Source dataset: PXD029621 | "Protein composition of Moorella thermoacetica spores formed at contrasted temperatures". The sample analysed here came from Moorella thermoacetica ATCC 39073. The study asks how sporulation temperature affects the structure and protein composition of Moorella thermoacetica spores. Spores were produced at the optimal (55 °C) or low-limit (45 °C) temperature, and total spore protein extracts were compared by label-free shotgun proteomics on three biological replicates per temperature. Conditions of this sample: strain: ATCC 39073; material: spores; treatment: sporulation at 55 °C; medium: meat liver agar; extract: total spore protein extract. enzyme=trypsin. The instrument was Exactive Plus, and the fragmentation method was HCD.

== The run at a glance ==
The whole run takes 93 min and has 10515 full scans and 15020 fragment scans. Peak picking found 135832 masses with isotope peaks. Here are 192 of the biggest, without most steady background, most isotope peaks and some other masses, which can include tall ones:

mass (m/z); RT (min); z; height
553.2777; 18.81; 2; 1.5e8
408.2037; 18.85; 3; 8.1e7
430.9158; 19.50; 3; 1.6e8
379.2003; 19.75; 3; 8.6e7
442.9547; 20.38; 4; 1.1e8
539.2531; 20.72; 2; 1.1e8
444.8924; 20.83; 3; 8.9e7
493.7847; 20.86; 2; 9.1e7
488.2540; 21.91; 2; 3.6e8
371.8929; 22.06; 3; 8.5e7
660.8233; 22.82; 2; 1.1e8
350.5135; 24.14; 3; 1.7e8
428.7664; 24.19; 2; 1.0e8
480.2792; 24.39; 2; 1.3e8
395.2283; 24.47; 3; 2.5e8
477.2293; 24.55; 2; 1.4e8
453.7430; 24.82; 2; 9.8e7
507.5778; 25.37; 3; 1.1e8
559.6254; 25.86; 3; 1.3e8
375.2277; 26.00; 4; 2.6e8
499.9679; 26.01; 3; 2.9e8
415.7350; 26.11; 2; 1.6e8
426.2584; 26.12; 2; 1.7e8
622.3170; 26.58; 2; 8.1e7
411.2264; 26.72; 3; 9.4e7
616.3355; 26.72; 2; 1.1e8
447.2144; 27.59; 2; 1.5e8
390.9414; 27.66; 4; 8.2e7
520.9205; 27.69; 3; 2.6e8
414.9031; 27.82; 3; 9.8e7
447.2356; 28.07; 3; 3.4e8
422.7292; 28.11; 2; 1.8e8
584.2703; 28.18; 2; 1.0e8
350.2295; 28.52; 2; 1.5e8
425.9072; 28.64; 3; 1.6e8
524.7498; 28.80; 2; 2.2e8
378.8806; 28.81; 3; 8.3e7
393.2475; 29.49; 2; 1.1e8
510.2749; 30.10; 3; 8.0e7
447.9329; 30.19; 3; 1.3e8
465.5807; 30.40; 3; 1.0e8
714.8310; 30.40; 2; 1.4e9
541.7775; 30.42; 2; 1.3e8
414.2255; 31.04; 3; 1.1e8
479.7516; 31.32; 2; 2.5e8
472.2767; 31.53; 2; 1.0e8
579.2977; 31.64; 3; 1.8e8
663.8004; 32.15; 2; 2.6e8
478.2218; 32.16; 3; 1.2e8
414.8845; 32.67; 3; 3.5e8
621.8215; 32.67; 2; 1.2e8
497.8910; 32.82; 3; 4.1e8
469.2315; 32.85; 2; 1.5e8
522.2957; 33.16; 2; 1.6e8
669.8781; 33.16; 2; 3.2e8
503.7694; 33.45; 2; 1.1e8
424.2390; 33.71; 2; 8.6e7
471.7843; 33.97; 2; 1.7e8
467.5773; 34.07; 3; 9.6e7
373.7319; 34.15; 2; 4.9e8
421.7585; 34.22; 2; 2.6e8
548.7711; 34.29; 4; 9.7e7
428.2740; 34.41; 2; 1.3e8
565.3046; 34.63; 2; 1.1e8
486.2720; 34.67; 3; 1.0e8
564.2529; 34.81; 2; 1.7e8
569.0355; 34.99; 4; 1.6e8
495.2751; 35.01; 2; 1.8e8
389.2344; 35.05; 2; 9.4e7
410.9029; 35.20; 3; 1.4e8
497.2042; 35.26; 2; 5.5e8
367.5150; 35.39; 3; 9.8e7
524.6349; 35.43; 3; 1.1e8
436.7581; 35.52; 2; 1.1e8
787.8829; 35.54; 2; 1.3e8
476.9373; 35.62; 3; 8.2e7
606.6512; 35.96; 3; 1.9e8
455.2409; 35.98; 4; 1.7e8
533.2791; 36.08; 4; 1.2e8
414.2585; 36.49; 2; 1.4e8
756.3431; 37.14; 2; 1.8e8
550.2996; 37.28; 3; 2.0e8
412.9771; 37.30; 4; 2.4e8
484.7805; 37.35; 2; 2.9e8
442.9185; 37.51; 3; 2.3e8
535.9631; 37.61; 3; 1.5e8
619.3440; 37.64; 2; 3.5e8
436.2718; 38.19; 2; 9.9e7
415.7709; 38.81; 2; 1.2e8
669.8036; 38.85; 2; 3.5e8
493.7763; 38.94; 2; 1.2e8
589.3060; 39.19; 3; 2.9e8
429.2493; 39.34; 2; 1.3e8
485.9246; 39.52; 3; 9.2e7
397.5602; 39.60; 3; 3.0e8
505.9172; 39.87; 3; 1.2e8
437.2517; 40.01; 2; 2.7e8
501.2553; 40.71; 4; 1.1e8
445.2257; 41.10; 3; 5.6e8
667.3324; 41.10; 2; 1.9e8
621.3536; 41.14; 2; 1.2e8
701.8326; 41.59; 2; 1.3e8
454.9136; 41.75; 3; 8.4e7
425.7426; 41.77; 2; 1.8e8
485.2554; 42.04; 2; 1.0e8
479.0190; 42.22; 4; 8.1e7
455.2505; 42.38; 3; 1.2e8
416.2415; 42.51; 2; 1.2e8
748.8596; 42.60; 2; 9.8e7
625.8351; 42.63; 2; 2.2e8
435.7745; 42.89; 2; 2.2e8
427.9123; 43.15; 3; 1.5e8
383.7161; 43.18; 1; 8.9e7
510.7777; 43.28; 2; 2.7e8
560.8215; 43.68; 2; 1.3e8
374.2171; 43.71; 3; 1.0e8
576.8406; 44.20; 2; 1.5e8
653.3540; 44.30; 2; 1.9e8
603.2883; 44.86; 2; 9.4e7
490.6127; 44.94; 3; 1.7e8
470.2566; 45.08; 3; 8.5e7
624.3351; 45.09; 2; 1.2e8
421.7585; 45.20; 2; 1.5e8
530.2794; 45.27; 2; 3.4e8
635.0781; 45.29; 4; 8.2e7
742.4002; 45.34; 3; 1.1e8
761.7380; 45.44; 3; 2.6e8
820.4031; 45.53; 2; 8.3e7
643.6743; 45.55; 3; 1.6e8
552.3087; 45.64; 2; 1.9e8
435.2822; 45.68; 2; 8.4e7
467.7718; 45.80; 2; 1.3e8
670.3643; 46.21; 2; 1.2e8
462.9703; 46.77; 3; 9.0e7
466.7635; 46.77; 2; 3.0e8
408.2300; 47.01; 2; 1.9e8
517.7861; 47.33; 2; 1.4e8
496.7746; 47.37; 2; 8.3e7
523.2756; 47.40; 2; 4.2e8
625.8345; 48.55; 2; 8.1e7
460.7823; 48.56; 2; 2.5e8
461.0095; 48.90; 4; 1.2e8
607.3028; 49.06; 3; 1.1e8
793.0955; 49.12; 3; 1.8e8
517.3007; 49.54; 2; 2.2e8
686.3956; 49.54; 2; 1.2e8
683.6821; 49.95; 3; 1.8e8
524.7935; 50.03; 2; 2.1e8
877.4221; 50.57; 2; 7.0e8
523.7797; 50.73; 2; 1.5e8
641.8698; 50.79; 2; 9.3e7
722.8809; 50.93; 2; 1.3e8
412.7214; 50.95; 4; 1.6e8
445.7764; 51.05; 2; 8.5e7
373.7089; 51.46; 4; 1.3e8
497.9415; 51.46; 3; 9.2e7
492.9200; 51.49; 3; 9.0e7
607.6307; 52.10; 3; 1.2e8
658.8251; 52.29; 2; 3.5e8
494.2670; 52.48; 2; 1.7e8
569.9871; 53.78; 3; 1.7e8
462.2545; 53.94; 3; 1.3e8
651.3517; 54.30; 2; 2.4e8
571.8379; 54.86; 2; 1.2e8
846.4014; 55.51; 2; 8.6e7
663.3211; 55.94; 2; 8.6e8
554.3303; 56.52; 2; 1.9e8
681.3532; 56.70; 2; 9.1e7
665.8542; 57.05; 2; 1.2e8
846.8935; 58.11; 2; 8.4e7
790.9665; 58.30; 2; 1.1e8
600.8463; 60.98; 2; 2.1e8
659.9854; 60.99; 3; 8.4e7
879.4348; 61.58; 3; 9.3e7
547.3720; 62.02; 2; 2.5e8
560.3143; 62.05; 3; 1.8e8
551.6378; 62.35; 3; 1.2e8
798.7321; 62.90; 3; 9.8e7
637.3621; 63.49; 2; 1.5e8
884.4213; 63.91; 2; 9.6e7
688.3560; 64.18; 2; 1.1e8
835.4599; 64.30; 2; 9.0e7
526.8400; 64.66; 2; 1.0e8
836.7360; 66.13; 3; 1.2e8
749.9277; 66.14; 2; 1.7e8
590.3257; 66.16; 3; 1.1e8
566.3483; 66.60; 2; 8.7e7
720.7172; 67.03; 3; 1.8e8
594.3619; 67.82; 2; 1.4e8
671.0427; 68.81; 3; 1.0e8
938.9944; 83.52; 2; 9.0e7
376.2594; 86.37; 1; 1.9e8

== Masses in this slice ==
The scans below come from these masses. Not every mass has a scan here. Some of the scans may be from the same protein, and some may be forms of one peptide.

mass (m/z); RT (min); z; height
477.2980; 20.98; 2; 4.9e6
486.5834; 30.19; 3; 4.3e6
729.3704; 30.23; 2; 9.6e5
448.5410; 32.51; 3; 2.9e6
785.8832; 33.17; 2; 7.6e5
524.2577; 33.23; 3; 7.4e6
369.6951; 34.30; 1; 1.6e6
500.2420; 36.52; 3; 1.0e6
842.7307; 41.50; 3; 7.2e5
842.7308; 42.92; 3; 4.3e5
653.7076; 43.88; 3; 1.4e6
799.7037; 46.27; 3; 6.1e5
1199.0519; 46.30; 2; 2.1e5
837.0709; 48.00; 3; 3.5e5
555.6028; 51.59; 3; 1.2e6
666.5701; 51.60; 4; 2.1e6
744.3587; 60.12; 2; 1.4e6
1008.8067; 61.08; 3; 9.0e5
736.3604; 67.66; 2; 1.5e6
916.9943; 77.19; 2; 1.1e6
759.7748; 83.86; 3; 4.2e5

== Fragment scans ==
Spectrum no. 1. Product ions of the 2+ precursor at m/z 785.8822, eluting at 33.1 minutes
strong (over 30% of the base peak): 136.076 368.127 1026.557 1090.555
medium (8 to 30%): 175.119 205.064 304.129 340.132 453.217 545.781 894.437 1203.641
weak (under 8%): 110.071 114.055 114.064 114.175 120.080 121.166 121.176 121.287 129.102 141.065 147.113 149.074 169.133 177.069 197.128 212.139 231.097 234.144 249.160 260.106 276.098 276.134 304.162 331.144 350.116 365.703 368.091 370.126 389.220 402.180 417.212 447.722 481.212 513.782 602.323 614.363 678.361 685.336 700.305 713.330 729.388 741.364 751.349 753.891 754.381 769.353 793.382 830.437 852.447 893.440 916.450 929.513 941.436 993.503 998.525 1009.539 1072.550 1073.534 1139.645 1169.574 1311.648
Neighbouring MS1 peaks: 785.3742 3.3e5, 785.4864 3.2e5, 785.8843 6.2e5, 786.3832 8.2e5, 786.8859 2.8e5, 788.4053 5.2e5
Sequence: M[Oxidation]GYIPVTDM[Oxidation]KVER (very high)
Labelled peaks:
368.127,b3
1090.555,y9
1026.557,y9-CH4SO
136.076,immonium Y
205.064,b2
340.132,a3
545.781,y9++
304.129,b3-CH4SO
453.217,a4
175.119,y1
1203.641,y10
894.437,y7
481.212,b4
1139.645,y10-CH4SO
678.361,y5
614.363,y5-CH4SO
513.782,y9-CH4SO++
602.323,y10++
197.128,int(PV)
830.437,y7-CH4SO
350.116,b3-H2O
169.133,int(PV-CO)
993.503,y8
1073.534,y9-NH3
417.212,b4-CH4SO
1072.550,y9-H2O
177.069,a2
793.382,y6
141.065,b2-CH4SO
304.162,y2
729.388,y6-CH4SO
447.722,y7++

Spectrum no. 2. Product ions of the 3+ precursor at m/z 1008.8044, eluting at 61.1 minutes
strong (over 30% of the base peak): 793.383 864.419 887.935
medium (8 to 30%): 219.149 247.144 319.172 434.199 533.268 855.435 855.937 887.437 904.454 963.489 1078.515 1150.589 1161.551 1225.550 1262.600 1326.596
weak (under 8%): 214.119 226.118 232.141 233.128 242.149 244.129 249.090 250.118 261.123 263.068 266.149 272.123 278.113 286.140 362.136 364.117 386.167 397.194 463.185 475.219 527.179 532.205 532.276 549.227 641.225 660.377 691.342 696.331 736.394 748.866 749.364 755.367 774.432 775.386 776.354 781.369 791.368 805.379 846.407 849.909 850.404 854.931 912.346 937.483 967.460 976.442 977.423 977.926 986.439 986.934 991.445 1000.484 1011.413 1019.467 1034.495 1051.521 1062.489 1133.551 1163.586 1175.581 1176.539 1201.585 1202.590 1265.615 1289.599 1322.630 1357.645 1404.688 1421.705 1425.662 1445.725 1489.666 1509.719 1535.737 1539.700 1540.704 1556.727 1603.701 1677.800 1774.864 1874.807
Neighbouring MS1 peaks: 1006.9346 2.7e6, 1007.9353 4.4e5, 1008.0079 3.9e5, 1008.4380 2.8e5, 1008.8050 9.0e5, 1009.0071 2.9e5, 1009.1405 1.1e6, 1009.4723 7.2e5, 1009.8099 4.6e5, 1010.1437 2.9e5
Sequence: none found

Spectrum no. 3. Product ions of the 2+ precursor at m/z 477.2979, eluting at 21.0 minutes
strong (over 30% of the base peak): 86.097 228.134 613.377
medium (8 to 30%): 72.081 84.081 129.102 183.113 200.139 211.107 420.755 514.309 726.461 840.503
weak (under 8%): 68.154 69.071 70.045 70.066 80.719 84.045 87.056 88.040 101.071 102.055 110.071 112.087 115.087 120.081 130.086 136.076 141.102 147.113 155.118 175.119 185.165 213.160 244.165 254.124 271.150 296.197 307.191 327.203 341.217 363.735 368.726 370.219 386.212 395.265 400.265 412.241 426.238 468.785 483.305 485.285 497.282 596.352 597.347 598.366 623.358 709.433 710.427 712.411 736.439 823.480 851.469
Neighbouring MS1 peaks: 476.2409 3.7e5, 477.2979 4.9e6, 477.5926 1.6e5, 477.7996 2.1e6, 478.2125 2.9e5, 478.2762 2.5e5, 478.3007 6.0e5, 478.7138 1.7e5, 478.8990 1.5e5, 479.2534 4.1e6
Sequence: INIVNRPK (very high)
Labelled peaks:
86.097,immonium L/I
228.134,b2
613.377,y5
726.461,y6
514.309,y4
840.503,y7
200.139,a2
129.102,y1-H2O
420.755,y7++
84.081,immonium K-NH3
72.081,immonium V
211.107,b2-NH3
341.217,b3
70.066,immonium P
363.735,y6++
185.165,int(IV-CO)
370.219,int(VNR)
244.165,y2
823.480,y7-NH3
709.433,y6-NH3
468.785,p-NH3++
596.352,y5-NH3
400.265,y3
483.305,int(IVNR)
497.282,y4-NH3
271.150,int(NR)
147.113,y1
412.241,y7-NH3++
112.087,immonium R-NH3
710.427,b6
87.056,immonium N
213.160,int(IV)
327.203,int(NIV)
130.086,y1-NH3
307.191,y5++

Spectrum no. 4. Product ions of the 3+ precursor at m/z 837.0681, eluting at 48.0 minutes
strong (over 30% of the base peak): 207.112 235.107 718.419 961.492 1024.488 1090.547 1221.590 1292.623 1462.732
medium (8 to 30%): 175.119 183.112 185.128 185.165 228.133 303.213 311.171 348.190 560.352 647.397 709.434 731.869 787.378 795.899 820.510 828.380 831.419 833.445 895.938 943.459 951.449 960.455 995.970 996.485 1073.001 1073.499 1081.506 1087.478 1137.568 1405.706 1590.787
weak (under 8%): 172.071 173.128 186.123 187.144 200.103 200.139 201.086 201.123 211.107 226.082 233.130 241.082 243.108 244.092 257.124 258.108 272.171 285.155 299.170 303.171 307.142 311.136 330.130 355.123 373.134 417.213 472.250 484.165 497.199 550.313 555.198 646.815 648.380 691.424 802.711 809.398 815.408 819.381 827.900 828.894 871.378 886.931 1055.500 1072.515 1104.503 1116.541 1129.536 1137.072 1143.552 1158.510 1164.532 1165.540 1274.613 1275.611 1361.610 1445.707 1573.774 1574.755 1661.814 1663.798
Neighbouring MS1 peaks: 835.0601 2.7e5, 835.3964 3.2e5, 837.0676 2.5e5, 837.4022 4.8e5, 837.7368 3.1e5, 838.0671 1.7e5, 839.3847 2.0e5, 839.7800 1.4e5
Sequence: YALNGAEEAQGIAMEQDASGTVRK (very high)
Labelled peaks:
235.107,b2
207.112,a2
1292.623,y12
1462.732,y14
961.492,y9
1221.590,y11
718.419,y7
1024.488,y20++
1090.547,y10
1081.506,y21++
960.455,y18++
833.445,y8
831.419,y16++
1073.499,y21-NH3++ iso1
895.938,y17++
731.869,y14++
228.133,int(LN)
795.899,y15++
995.970,y19++
787.378,y15-NH3++
1405.706,y13
560.352,y5
951.449,y18-H2O++
183.112,int(TV-H2O)
1073.001,y21-NH3++
185.128,int(AL)
1590.787,y15
348.190,b3
1087.478,b11-NH3
303.213,y2
646.815,y12++
1072.515,y21-H2O++
243.108,int(NGA)
285.155,int(LNG)
1275.611,y12-NH3
1129.536,y22-NH3++
355.123,int(EQD-H2O)
258.108,int(EQ)
1274.613,y12-H2O
1661.814,y16
244.092,int(QD)
1104.503,b11
257.124,int(AQG)
299.170,int(ALN)
1573.774,y15-NH3
886.931,y17-H2O++
200.103,int(AQ)
1445.707,y14-NH3
172.071,int(NG)
200.139,int(LN-CO)
201.123,int(TV)
173.128,int(TV-CO)
330.130,int(AEE)
373.134,int(EQD)
472.250,y9-H2O++
201.086,int(AE)

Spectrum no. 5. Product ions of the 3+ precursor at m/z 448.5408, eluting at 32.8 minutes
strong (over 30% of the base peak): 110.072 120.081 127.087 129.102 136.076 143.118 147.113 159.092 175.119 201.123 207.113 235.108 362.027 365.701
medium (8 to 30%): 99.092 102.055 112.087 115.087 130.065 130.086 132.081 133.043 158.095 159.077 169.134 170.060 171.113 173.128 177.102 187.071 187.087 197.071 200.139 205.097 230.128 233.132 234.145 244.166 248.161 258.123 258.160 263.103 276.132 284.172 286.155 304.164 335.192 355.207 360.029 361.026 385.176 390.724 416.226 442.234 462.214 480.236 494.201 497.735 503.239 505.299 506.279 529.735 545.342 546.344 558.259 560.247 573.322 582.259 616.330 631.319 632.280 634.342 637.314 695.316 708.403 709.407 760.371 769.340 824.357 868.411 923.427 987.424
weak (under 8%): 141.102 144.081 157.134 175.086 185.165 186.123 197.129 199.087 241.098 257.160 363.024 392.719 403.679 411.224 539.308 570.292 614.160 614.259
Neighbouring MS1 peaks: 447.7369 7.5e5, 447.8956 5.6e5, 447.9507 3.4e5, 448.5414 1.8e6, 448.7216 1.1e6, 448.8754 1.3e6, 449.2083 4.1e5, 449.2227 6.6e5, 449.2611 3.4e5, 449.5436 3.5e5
Sequence: VWAYEHM[Oxidation]YTK (very high)
Labelled peaks:
136.076,immonium Y
129.102,y1-H2O
159.092,immonium W
147.113,y1
110.072,immonium H
258.160,a2
130.086,y1-NH3
529.735,y8++
497.735,y8-CH4SO++
695.316,y5
248.161,y2
286.155,b2
923.427,y7-CH4SO
102.055,immonium E
631.319,y5-CH4SO
824.357,y6
558.259,y4
987.424,y7
403.679,y6-H2O++
411.224,y3
614.259,y9-NH3++

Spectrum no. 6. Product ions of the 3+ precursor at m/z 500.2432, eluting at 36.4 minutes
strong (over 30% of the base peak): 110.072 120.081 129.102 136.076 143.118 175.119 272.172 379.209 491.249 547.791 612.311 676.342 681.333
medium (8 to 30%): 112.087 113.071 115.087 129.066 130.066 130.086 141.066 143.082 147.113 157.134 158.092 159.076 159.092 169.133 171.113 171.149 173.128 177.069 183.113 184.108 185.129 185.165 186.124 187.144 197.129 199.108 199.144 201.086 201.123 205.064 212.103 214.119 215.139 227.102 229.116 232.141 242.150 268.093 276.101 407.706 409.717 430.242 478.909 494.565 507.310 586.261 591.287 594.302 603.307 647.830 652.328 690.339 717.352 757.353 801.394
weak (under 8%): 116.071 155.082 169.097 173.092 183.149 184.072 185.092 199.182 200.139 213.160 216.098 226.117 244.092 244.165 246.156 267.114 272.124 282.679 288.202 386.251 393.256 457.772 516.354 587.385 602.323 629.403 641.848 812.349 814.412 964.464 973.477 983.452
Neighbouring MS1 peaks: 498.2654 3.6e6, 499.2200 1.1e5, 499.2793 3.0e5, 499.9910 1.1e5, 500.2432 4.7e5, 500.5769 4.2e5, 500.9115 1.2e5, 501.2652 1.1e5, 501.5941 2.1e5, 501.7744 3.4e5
Sequence: M[Oxidation]GAEIYARPDGFR (very high)
Labelled peaks:
175.119,y1
120.081,immonium F
491.249,y8++
136.076,immonium Y
612.311,y10++
379.209,y3
676.342,y12++
547.791,y9++
478.909,p-CH4SO+++
647.830,y11++
591.287,y5
205.064,b2
603.307,y10-H2O++
409.717,y7++
212.103,b3-CH4SO
158.092,y1-NH3
141.066,b2-CH4SO
112.087,immonium R-NH3
177.069,a2
276.101,b3
494.565,p-NH3+++
801.394,y7-NH3
964.464,y8-NH3

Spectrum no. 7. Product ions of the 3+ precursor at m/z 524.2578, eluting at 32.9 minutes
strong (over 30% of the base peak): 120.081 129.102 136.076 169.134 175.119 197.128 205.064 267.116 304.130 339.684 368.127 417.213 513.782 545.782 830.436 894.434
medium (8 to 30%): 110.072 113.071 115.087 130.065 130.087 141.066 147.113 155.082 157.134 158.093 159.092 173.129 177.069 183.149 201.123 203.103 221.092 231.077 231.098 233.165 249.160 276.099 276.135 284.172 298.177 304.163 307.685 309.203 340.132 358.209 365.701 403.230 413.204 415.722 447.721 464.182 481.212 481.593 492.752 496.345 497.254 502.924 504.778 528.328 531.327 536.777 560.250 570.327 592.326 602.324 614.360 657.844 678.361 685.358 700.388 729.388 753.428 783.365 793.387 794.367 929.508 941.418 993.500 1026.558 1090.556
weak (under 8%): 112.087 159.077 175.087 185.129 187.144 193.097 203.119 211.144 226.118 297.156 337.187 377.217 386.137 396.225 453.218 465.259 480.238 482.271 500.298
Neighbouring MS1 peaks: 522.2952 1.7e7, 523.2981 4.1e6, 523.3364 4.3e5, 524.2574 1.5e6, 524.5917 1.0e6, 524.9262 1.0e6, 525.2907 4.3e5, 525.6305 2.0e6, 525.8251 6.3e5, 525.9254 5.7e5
Same neutral mass as scan 1, in a different charge state and at about the same time. Shared peaks include scan 1's y5, y6, y7, y7++, y8, y9, y9++ and y10++.
Sequence: M[Oxidation]GYIPVTDM[Oxidation]KVER (very high)
Labelled peaks:
545.782,y9++
136.076,immonium Y
175.119,y1
368.127,b3
513.782,y9-CH4SO++
830.436,y7-CH4SO
894.434,y7
205.064,b2
304.130,b3-CH4SO
417.213,b4-CH4SO
339.684,y5++
403.230,y3
447.721,y7++
307.685,y5-CH4SO++
729.388,y6-CH4SO
614.360,y5-CH4SO
1026.558,y9-CH4SO
415.722,y7-CH4SO++
560.250,b5-H2O
531.327,y4
413.204,int(PVTD)
177.069,a2
1090.556,y9
497.254,y8++
340.132,a3
502.924,p-CH4SO+++
602.324,y10++
536.777,y9-H2O++
793.387,y6
993.500,y8
304.163,y2
141.066,b2-CH4SO
929.508,y8-CH4SO
678.361,y5
298.177,int(PVT)
570.327,y10-CH4SO++
158.093,y1-NH3
481.212,b4
465.259,y8-CH4SO++
453.218,a4
112.087,immonium R-NH3

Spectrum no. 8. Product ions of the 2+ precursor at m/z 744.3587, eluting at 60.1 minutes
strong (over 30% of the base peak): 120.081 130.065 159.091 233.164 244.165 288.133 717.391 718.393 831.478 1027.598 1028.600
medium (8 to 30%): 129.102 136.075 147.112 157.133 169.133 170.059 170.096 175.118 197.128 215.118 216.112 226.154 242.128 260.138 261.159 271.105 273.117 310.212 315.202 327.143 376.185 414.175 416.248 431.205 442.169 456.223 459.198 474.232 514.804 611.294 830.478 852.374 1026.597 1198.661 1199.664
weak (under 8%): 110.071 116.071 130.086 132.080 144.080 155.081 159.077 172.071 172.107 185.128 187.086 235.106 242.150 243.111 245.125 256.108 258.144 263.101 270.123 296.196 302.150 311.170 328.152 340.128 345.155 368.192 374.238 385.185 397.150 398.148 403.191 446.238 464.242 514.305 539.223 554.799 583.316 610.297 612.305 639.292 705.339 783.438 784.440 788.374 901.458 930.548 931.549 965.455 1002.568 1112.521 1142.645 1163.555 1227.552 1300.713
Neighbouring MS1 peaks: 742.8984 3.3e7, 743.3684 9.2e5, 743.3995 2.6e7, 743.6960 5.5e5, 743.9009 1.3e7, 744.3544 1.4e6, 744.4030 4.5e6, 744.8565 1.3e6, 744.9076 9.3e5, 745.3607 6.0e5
Sequence: FLDFIM[Oxidation]SDEVQK (high)
Labelled peaks:
120.081,immonium F
233.164,a2
376.185,b3
129.102,y1-H2O
852.374,y7
147.112,y1
261.159,b2
705.339,y6
1227.552,y10
788.374,y7-CH4SO
1163.555,y10-CH4SO
965.455,y8
130.086,y1-NH3
258.144,y2-NH3
374.238,y3
901.458,y8-CH4SO
1112.521,y9
Another precursor seems to contribute: WTGNPVLPGFTAPK [z=2] - y2 244.165, b2 288.133, y3 315.202, b3 345.155, y4 416.248, b4 459.198, y7 717.391, y8 830.478, y10 1026.597

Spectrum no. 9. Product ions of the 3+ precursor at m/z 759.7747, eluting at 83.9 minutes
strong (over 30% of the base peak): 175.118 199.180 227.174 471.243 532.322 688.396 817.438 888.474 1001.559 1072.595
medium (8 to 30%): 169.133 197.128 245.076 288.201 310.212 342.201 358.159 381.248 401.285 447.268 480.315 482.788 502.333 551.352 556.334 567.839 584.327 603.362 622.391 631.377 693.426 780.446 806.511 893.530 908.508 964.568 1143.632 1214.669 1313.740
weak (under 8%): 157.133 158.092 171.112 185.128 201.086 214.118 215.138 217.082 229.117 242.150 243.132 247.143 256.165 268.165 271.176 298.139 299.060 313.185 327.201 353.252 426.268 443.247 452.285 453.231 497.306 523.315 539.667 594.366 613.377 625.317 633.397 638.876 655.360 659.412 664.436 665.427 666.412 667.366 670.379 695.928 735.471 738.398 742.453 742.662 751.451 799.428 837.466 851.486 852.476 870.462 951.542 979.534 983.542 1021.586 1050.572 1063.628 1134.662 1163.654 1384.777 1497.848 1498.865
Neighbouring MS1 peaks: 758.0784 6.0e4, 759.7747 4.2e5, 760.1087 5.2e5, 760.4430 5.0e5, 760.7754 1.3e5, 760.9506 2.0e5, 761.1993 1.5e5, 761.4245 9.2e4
Sequence: LIDEIPVLAVAAALAEGETLIR (very high)
Labelled peaks:
888.474,y8
688.396,y6
817.438,y7
199.180,a2
1001.559,y9
471.243,b4
175.118,y1
227.174,b2
1072.595,y10
358.159,int(IDE)
964.568,b9
1143.632,y11
502.333,y4
1214.669,y12
381.248,int(PVLA)
245.076,int(DE)
480.315,int(PVLAV)
584.327,b5
342.201,b3
288.201,y2
310.212,int(IPV)
551.352,int(PVLAVA)
197.128,int(PV)
631.377,y5
780.446,b7
893.530,b8
556.334,a5
1313.740,y13
169.133,int(PV-CO)
401.285,y3
443.247,a4
799.428,y7-H2O
185.128,int(LA)
242.150,int(AVA)
1384.777,y14
157.133,int(LA-CO)
201.086,int(AE)
1063.628,b10
171.112,int(AV)
870.462,y8-H2O
256.165,int(AAL)
271.176,y2-NH3
214.118,int(AAA)
313.185,int(AVAA)
670.379,y6-H2O
1134.662,b11
158.092,y1-NH3
243.132,int(EI)
229.117,int(ID)
1497.848,y15
453.231,b4-H2O
327.201,int(AAAL)
983.542,y9-H2O
217.082,int(DE-CO)
215.138,int(TL)

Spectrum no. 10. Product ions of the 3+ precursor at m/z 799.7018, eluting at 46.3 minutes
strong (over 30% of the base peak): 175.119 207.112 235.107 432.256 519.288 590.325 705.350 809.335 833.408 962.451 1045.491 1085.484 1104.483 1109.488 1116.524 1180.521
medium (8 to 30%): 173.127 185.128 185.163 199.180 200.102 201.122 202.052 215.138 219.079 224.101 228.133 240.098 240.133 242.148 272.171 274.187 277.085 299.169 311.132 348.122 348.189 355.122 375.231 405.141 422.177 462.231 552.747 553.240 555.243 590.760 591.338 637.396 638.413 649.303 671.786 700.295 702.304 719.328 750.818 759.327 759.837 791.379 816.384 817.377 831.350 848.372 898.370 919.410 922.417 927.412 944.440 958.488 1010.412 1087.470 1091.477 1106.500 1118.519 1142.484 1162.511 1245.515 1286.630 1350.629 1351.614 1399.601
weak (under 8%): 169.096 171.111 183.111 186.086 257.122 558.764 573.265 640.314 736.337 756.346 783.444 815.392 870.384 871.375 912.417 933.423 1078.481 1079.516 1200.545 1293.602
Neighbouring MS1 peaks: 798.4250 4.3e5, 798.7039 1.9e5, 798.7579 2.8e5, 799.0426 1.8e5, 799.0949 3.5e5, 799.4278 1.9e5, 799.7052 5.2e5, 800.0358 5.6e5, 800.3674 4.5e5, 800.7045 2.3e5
Against scan 4, the neutral mass is about 112.10 Da lighter. The peaks in common include scan 4's b2, b3 and b11. Shifted by that mass, divided by the ion's charge: that scan's y11 to 1109.488 (y10 here), y12 to 1180.521 (y11 here), y12++ to 590.760 (y11++ here), y13 to 1293.602 (y12 here), y14 to 1350.629 (y13 here).
Sequence: YALNGAEEAQGIAM[Oxidation]EQDASGTVR (very high)
Labelled peaks:
705.350,y7
962.451,y9
833.408,y8
590.325,y6
1116.524,y11-CH4SO
519.288,y5
175.119,y1
1180.521,y11
1109.488,y10
235.107,b2
432.256,y4
1045.491,y10-CH4SO
1104.483,b11
207.112,a2
1087.470,b11-NH3
219.079,int(AM[Oxidation])
1350.629,y13
816.384,y8-NH3
1286.630,y13-CH4SO
848.372,b8
944.440,y9-H2O
348.122,int(AM[Oxidation]E)
200.102,int(AQ)
274.187,y2
277.085,int(M[Oxidation]E)
919.410,b9
348.189,b3
228.133,int(LN)
185.128,int(AL)
831.350,b8-NH3
242.148,int(GIA)
555.243,y10++
173.127,int(TV-CO)
702.304,b7-NH3
201.122,int(TV)
719.328,b7
590.760,y11++
1162.511,y11-H2O
1091.477,y10-H2O
375.231,y3
299.169,int(ALN)
405.141,int(M[Oxidation]EQ)
462.231,b4
171.111,int(GI)
183.111,int(TV-H2O)
1200.545,b12-NH3
257.122,int(AQG)
558.764,y11-CH4SO++
186.086,int(QG)
815.392,y8-H2O
573.265,b6-NH3
1293.602,y12

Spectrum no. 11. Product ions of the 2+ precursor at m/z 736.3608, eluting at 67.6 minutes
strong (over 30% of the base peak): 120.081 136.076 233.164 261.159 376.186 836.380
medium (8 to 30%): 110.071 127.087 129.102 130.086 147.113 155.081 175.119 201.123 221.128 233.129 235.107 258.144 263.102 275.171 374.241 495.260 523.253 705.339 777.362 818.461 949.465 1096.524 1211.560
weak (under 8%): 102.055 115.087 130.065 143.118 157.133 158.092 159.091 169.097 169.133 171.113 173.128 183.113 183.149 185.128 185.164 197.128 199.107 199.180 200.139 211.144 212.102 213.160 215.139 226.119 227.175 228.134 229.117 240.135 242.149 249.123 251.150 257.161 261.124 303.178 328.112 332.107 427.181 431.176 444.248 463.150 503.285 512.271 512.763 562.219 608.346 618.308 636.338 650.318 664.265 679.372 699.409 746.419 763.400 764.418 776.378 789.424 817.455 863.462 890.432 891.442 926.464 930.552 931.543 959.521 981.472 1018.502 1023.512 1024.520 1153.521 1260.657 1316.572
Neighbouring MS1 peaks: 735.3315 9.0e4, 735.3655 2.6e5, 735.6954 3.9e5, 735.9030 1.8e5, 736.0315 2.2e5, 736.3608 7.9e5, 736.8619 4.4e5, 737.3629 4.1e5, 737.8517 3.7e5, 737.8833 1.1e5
Against scan 8, this peptide measures about 16.00 Da lighter. Recurring here: scan 8's b2, b3, y1, y3 and y6. Moved by the same mass: that scan's y7 to 836.380, y8 to 949.465, y9 to 1096.524, y10 to 1211.560.
Sequence: FLDFIMSDEVQK (very high)
Labelled peaks:
120.081,immonium F
233.164,a2
376.186,b3
836.380,y7
261.159,b2
1211.560,y10
129.102,y1-H2O
949.465,y8
705.339,y6
1096.524,y9
147.113,y1
275.171,y2
495.260,a4
258.144,y2-NH3
263.102,int(DF)
374.241,y3
235.107,int(DF-CO)
523.253,b4
201.123,int(LD-CO)
130.086,y1-NH3
618.308,y5
503.285,y4
257.161,y2-H2O
228.134,int(VQ)
102.055,immonium E
463.150,int(MSDE)
200.139,int(VQ-CO)
229.117,int(LD)
431.176,int(SDEV)
332.107,int(SDE)
608.346,a5
636.338,b5
Another precursor seems to contribute: TFYDHLLQYPYLENM[Oxidation]IK [z=3] - b2 249.123, y5 650.318, y6 763.400, y7 926.464, b8 1018.502, y8 1023.512

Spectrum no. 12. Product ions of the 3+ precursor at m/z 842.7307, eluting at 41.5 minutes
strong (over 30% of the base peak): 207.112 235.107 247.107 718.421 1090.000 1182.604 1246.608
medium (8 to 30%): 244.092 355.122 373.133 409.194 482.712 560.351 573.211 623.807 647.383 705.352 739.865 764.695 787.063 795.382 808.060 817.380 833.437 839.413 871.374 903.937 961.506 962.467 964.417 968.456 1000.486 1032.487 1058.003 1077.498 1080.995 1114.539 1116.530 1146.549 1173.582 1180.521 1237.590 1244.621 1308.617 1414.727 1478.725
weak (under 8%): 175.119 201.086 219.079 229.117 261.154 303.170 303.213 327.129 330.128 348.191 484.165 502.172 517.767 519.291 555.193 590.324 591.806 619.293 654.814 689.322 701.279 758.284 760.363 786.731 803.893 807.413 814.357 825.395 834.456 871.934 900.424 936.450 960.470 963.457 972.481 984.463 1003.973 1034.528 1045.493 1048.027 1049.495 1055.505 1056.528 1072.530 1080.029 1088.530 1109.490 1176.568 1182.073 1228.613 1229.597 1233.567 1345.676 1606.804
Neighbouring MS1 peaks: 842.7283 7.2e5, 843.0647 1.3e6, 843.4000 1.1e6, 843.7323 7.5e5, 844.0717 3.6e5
Compared with scan 4, this peptide measures about 16.99 Da heavier. Shared peaks include that scan's b2, b3, y2, y5, y7, y8 and y9. Moved by the same mass, divided by the ion's charge: scan 4's y21++ to 1090.000.
Sequence: YALN[Deamidated]GAEEAQGIAM[Oxidation]EQDASGTVRK (very high)
Labelled peaks:
235.107,b2
207.112,a2
1090.000,y21++
718.421,y7
1308.617,y12
833.437,y8
1032.487,y20++
1058.003,y21-CH4SO++
1244.621,y12-CH4SO
1478.725,y14
647.383,y6
839.413,y16++
1146.549,y22++
739.865,y14++
961.506,y9
903.937,y17++
560.351,y5
968.456,y18++
1237.590,y11
1414.727,y14-CH4SO
244.092,int(QD)
764.695,y22+++
795.382,y15-NH3++
1173.582,y11-CH4SO
1080.995,y21-H2O++
373.133,int(EQD)
1114.539,y22-CH4SO++
355.122,int(EQD-H2O)
1000.486,y20-CH4SO++
1003.973,y19++
303.213,y2
803.893,y15++
348.191,b3
654.814,y12++
1606.804,y15
201.086,int(AE)
807.413,y16-CH4SO++
330.128,int(AEE)
871.934,y17-CH4SO++
1072.530,y10-H2O
619.293,y11++
229.117,int(LN[Deamidated])
1182.073,y23++
219.079,int(AM[Oxidation])

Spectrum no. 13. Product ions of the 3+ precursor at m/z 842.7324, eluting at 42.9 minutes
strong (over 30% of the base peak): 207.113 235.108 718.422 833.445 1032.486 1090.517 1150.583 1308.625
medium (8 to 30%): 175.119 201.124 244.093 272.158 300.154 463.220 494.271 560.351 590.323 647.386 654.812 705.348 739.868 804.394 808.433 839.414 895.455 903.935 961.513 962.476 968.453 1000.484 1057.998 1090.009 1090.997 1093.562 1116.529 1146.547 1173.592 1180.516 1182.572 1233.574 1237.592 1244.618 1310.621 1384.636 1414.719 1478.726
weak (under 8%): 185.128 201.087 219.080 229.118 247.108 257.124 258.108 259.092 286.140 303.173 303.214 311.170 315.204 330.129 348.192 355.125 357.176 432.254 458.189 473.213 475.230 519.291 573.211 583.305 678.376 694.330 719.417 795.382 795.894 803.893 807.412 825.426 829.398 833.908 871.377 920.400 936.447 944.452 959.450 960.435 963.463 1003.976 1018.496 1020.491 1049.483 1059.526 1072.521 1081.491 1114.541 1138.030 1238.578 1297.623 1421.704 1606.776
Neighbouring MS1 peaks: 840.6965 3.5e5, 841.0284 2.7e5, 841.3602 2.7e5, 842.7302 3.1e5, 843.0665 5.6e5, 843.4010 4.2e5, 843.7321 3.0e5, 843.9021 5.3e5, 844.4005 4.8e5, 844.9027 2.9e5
Same precursor as scan 12. Recurring here: scan 12's y15++, y16++, y17++, y18++, y19++, y20++, y21++ and y22++.
Sequence: YALN[Deamidated]GAEEAQGIAM[Oxidation]EQDASGTVRK (very high)
Labelled peaks:
235.108,b2
207.113,a2
1090.517,y21++ iso1
1308.625,y12
833.445,y8
1032.486,y20++
718.422,y7
1090.009,y21++
1244.618,y12-CH4SO
839.414,y16++
968.453,y18++
1478.726,y14
961.513,y9
739.868,y14++
1146.547,y22++
647.386,y6
1237.592,y11
1057.998,y21-CH4SO++
560.351,y5
903.935,y17++
300.154,int(ALN[Deamidated])
201.124,int(TV)
1000.484,y20-CH4SO++
654.812,y12++
463.220,b4
1173.592,y11-CH4SO
804.394,y15++ iso1
244.093,int(QD)
807.412,y16-CH4SO++
303.214,y2
330.129,int(AEE)
795.382,y15-NH3++
201.087,int(AE)
1114.541,y22-CH4SO++
286.140,int(LN[Deamidated]G)
348.192,b3
259.092,int(EE)
803.893,y15++
229.118,int(LN[Deamidated])
1003.976,y19++
1081.491,y21-NH3++
357.176,int(ALN[Deamidated]G)
1421.704,y13
258.108,int(EQ)
458.189,int(EEAQ)
959.450,y18-H2O++
1138.030,y22-NH3++
219.080,int(AM[Oxidation])
1606.776,y15
185.128,int(AL)
257.124,int(AQG)
1072.521,y10-H2O
920.400,b9

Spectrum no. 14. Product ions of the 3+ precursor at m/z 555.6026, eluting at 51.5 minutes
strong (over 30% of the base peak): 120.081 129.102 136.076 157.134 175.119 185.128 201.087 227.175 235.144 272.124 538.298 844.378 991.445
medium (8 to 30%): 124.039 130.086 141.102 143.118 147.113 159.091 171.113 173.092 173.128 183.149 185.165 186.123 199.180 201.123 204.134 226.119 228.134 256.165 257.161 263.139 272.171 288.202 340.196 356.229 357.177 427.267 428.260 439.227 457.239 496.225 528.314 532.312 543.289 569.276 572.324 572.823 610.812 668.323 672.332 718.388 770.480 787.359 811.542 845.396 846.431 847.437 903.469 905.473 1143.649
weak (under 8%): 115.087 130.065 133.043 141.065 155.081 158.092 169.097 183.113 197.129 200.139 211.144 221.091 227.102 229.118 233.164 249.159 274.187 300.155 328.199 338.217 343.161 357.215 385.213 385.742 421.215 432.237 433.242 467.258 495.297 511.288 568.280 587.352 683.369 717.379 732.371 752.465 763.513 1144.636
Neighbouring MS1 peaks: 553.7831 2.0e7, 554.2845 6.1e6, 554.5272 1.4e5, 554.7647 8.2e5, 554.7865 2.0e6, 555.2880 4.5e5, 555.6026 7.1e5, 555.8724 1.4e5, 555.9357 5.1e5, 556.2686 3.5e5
Sequence: no confident match

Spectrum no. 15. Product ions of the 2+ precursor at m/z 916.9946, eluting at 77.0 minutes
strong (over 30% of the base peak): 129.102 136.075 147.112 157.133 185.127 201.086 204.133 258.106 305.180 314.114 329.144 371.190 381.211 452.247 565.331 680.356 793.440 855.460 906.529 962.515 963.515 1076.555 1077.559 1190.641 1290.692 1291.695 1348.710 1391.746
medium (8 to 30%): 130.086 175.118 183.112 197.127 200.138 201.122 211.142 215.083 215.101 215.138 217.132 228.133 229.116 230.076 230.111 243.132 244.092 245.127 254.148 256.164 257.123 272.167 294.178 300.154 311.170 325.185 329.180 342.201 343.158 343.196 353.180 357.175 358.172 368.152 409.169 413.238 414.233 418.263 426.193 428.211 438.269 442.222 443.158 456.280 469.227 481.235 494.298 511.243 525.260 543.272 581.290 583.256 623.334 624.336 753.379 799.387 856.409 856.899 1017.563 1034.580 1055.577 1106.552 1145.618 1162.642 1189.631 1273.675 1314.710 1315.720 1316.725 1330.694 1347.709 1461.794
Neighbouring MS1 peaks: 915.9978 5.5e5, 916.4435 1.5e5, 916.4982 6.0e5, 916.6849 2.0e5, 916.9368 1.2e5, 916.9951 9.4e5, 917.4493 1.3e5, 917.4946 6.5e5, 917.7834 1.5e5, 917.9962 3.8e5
Sequence: VDNLTQQQLIDIFTGK (very high)
Labelled peaks:
329.144,b3
452.247,y4
680.356,y6
305.180,y3
129.102,y1-H2O
1391.746,y12
565.331,y5
793.440,y7
147.112,y1
204.133,y2
906.529,y8
1291.695,y11 iso1
1290.692,y11
414.233,a4
1162.642,y10
343.196,int(LTQ)
1034.580,y9
1273.675,y11-NH3
215.101,b2
1145.618,y10-NH3
130.086,y1-NH3
342.201,int(LID)
442.222,b4
329.180,int(NLT)
1017.563,y9-NH3
311.170,int(NLT-H2O)
343.158,int(DNL)
325.185,int(LTQ-H2O)
543.272,b5
799.387,b7
525.260,b5-H2O
358.172,int(TQQ)

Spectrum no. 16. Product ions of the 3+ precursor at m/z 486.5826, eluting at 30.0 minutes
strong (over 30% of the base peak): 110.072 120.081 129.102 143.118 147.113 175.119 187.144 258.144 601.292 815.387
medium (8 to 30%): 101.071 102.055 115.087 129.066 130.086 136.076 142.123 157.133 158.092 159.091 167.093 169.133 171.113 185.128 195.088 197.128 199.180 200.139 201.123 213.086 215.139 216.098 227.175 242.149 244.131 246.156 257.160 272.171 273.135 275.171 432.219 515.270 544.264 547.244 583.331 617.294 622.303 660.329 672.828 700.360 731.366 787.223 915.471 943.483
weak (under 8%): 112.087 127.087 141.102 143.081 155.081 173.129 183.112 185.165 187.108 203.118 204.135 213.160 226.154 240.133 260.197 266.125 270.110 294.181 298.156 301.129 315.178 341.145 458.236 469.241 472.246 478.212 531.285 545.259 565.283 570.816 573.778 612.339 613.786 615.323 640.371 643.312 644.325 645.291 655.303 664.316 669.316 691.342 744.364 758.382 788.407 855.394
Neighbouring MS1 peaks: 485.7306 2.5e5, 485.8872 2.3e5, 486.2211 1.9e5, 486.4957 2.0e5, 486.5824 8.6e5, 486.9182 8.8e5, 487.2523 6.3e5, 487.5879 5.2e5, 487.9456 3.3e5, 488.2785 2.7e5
Sequence: ITNWKDVGGPDQK (very high)
Labelled peaks:
129.102,y1-H2O
187.144,a2
601.292,y6
147.113,y1
258.144,y2-NH3
815.387,y8
159.091,immonium W
275.171,y2
130.086,y1-NH3
215.139,b2
943.483,y9
672.828,y12++
257.160,y2-H2O
700.360,y7
197.128,b2-H2O
622.303,y11++
101.071,immonium Q
244.131,y4++
565.283,y10++
472.246,y9++
613.786,y11-NH3++
758.382,b6
270.110,int(GPD)
469.241,y4-H2O
664.316,y12-NH3++
341.145,int(PDQ)

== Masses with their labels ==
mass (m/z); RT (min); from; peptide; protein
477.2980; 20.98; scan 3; INIVNRPK; Phosphate-binding protein (Q2RL86)
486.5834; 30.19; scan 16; ITNWKDVGGPDQK; Phosphate-binding protein (Q2RL86)
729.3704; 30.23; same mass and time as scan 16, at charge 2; ITNWKDVGGPDQK; Phosphate-binding protein (Q2RL86)
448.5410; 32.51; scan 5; VWAYEHM[Oxidation]YTK; Phosphate-binding protein (Q2RL86)
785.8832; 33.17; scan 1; M[Oxidation]GYIPVTDM[Oxidation]KVER; Phosphate-binding protein (Q2RL86)
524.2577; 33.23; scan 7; M[Oxidation]GYIPVTDM[Oxidation]KVER; Phosphate-binding protein (Q2RL86)
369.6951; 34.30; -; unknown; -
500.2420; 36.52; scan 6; M[Oxidation]GAEIYARPDGFR; aroA
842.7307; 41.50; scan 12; YALN[Deamidated]GAEEAQGIAM[Oxidation]EQDASGTVRK; Phosphate-binding protein (Q2RL86)
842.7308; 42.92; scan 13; YALN[Deamidated]GAEEAQGIAM[Oxidation]EQDASGTVRK; Phosphate-binding protein (Q2RL86)
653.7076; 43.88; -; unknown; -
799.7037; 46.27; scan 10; YALNGAEEAQGIAM[Oxidation]EQDASGTVR; Phosphate-binding protein (Q2RL86)
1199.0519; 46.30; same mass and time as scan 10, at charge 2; YALNGAEEAQGIAM[Oxidation]EQDASGTVR; Phosphate-binding protein (Q2RL86)
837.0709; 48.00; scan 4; YALNGAEEAQGIAMEQDASGTVRK; Phosphate-binding protein (Q2RL86)
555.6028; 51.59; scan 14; unknown; -
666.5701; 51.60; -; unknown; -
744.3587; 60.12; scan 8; FLDFIM[Oxidation]SDEVQK; Phosphate-binding protein (Q2RL86)
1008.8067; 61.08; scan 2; unknown; -
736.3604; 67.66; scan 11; FLDFIMSDEVQK; Phosphate-binding protein (Q2RL86)
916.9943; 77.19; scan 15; VDNLTQQQLIDIFTGK; Phosphate-binding protein (Q2RL86)
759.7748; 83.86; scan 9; LIDEIPVLAVAAALAEGETLIR; aroA

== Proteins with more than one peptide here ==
- Scans 1, 3, 4, 5, 7, 8, 10, 11, 12, 13, 15 and 16: 8 peptides of Phosphate-binding protein (Moth_0473, Q2RL86). These scans cover residues 138-174, 185-208, 251-260, 270-281 and 287-299 of its 309 residues.
- Scans 6 and 9: 2 peptides of 3-phosphoshikimate 1-carboxyvinyltransferase (aroA, Q2RIU4). These scans cover residues 313-334 and 357-369 of its 435 residues.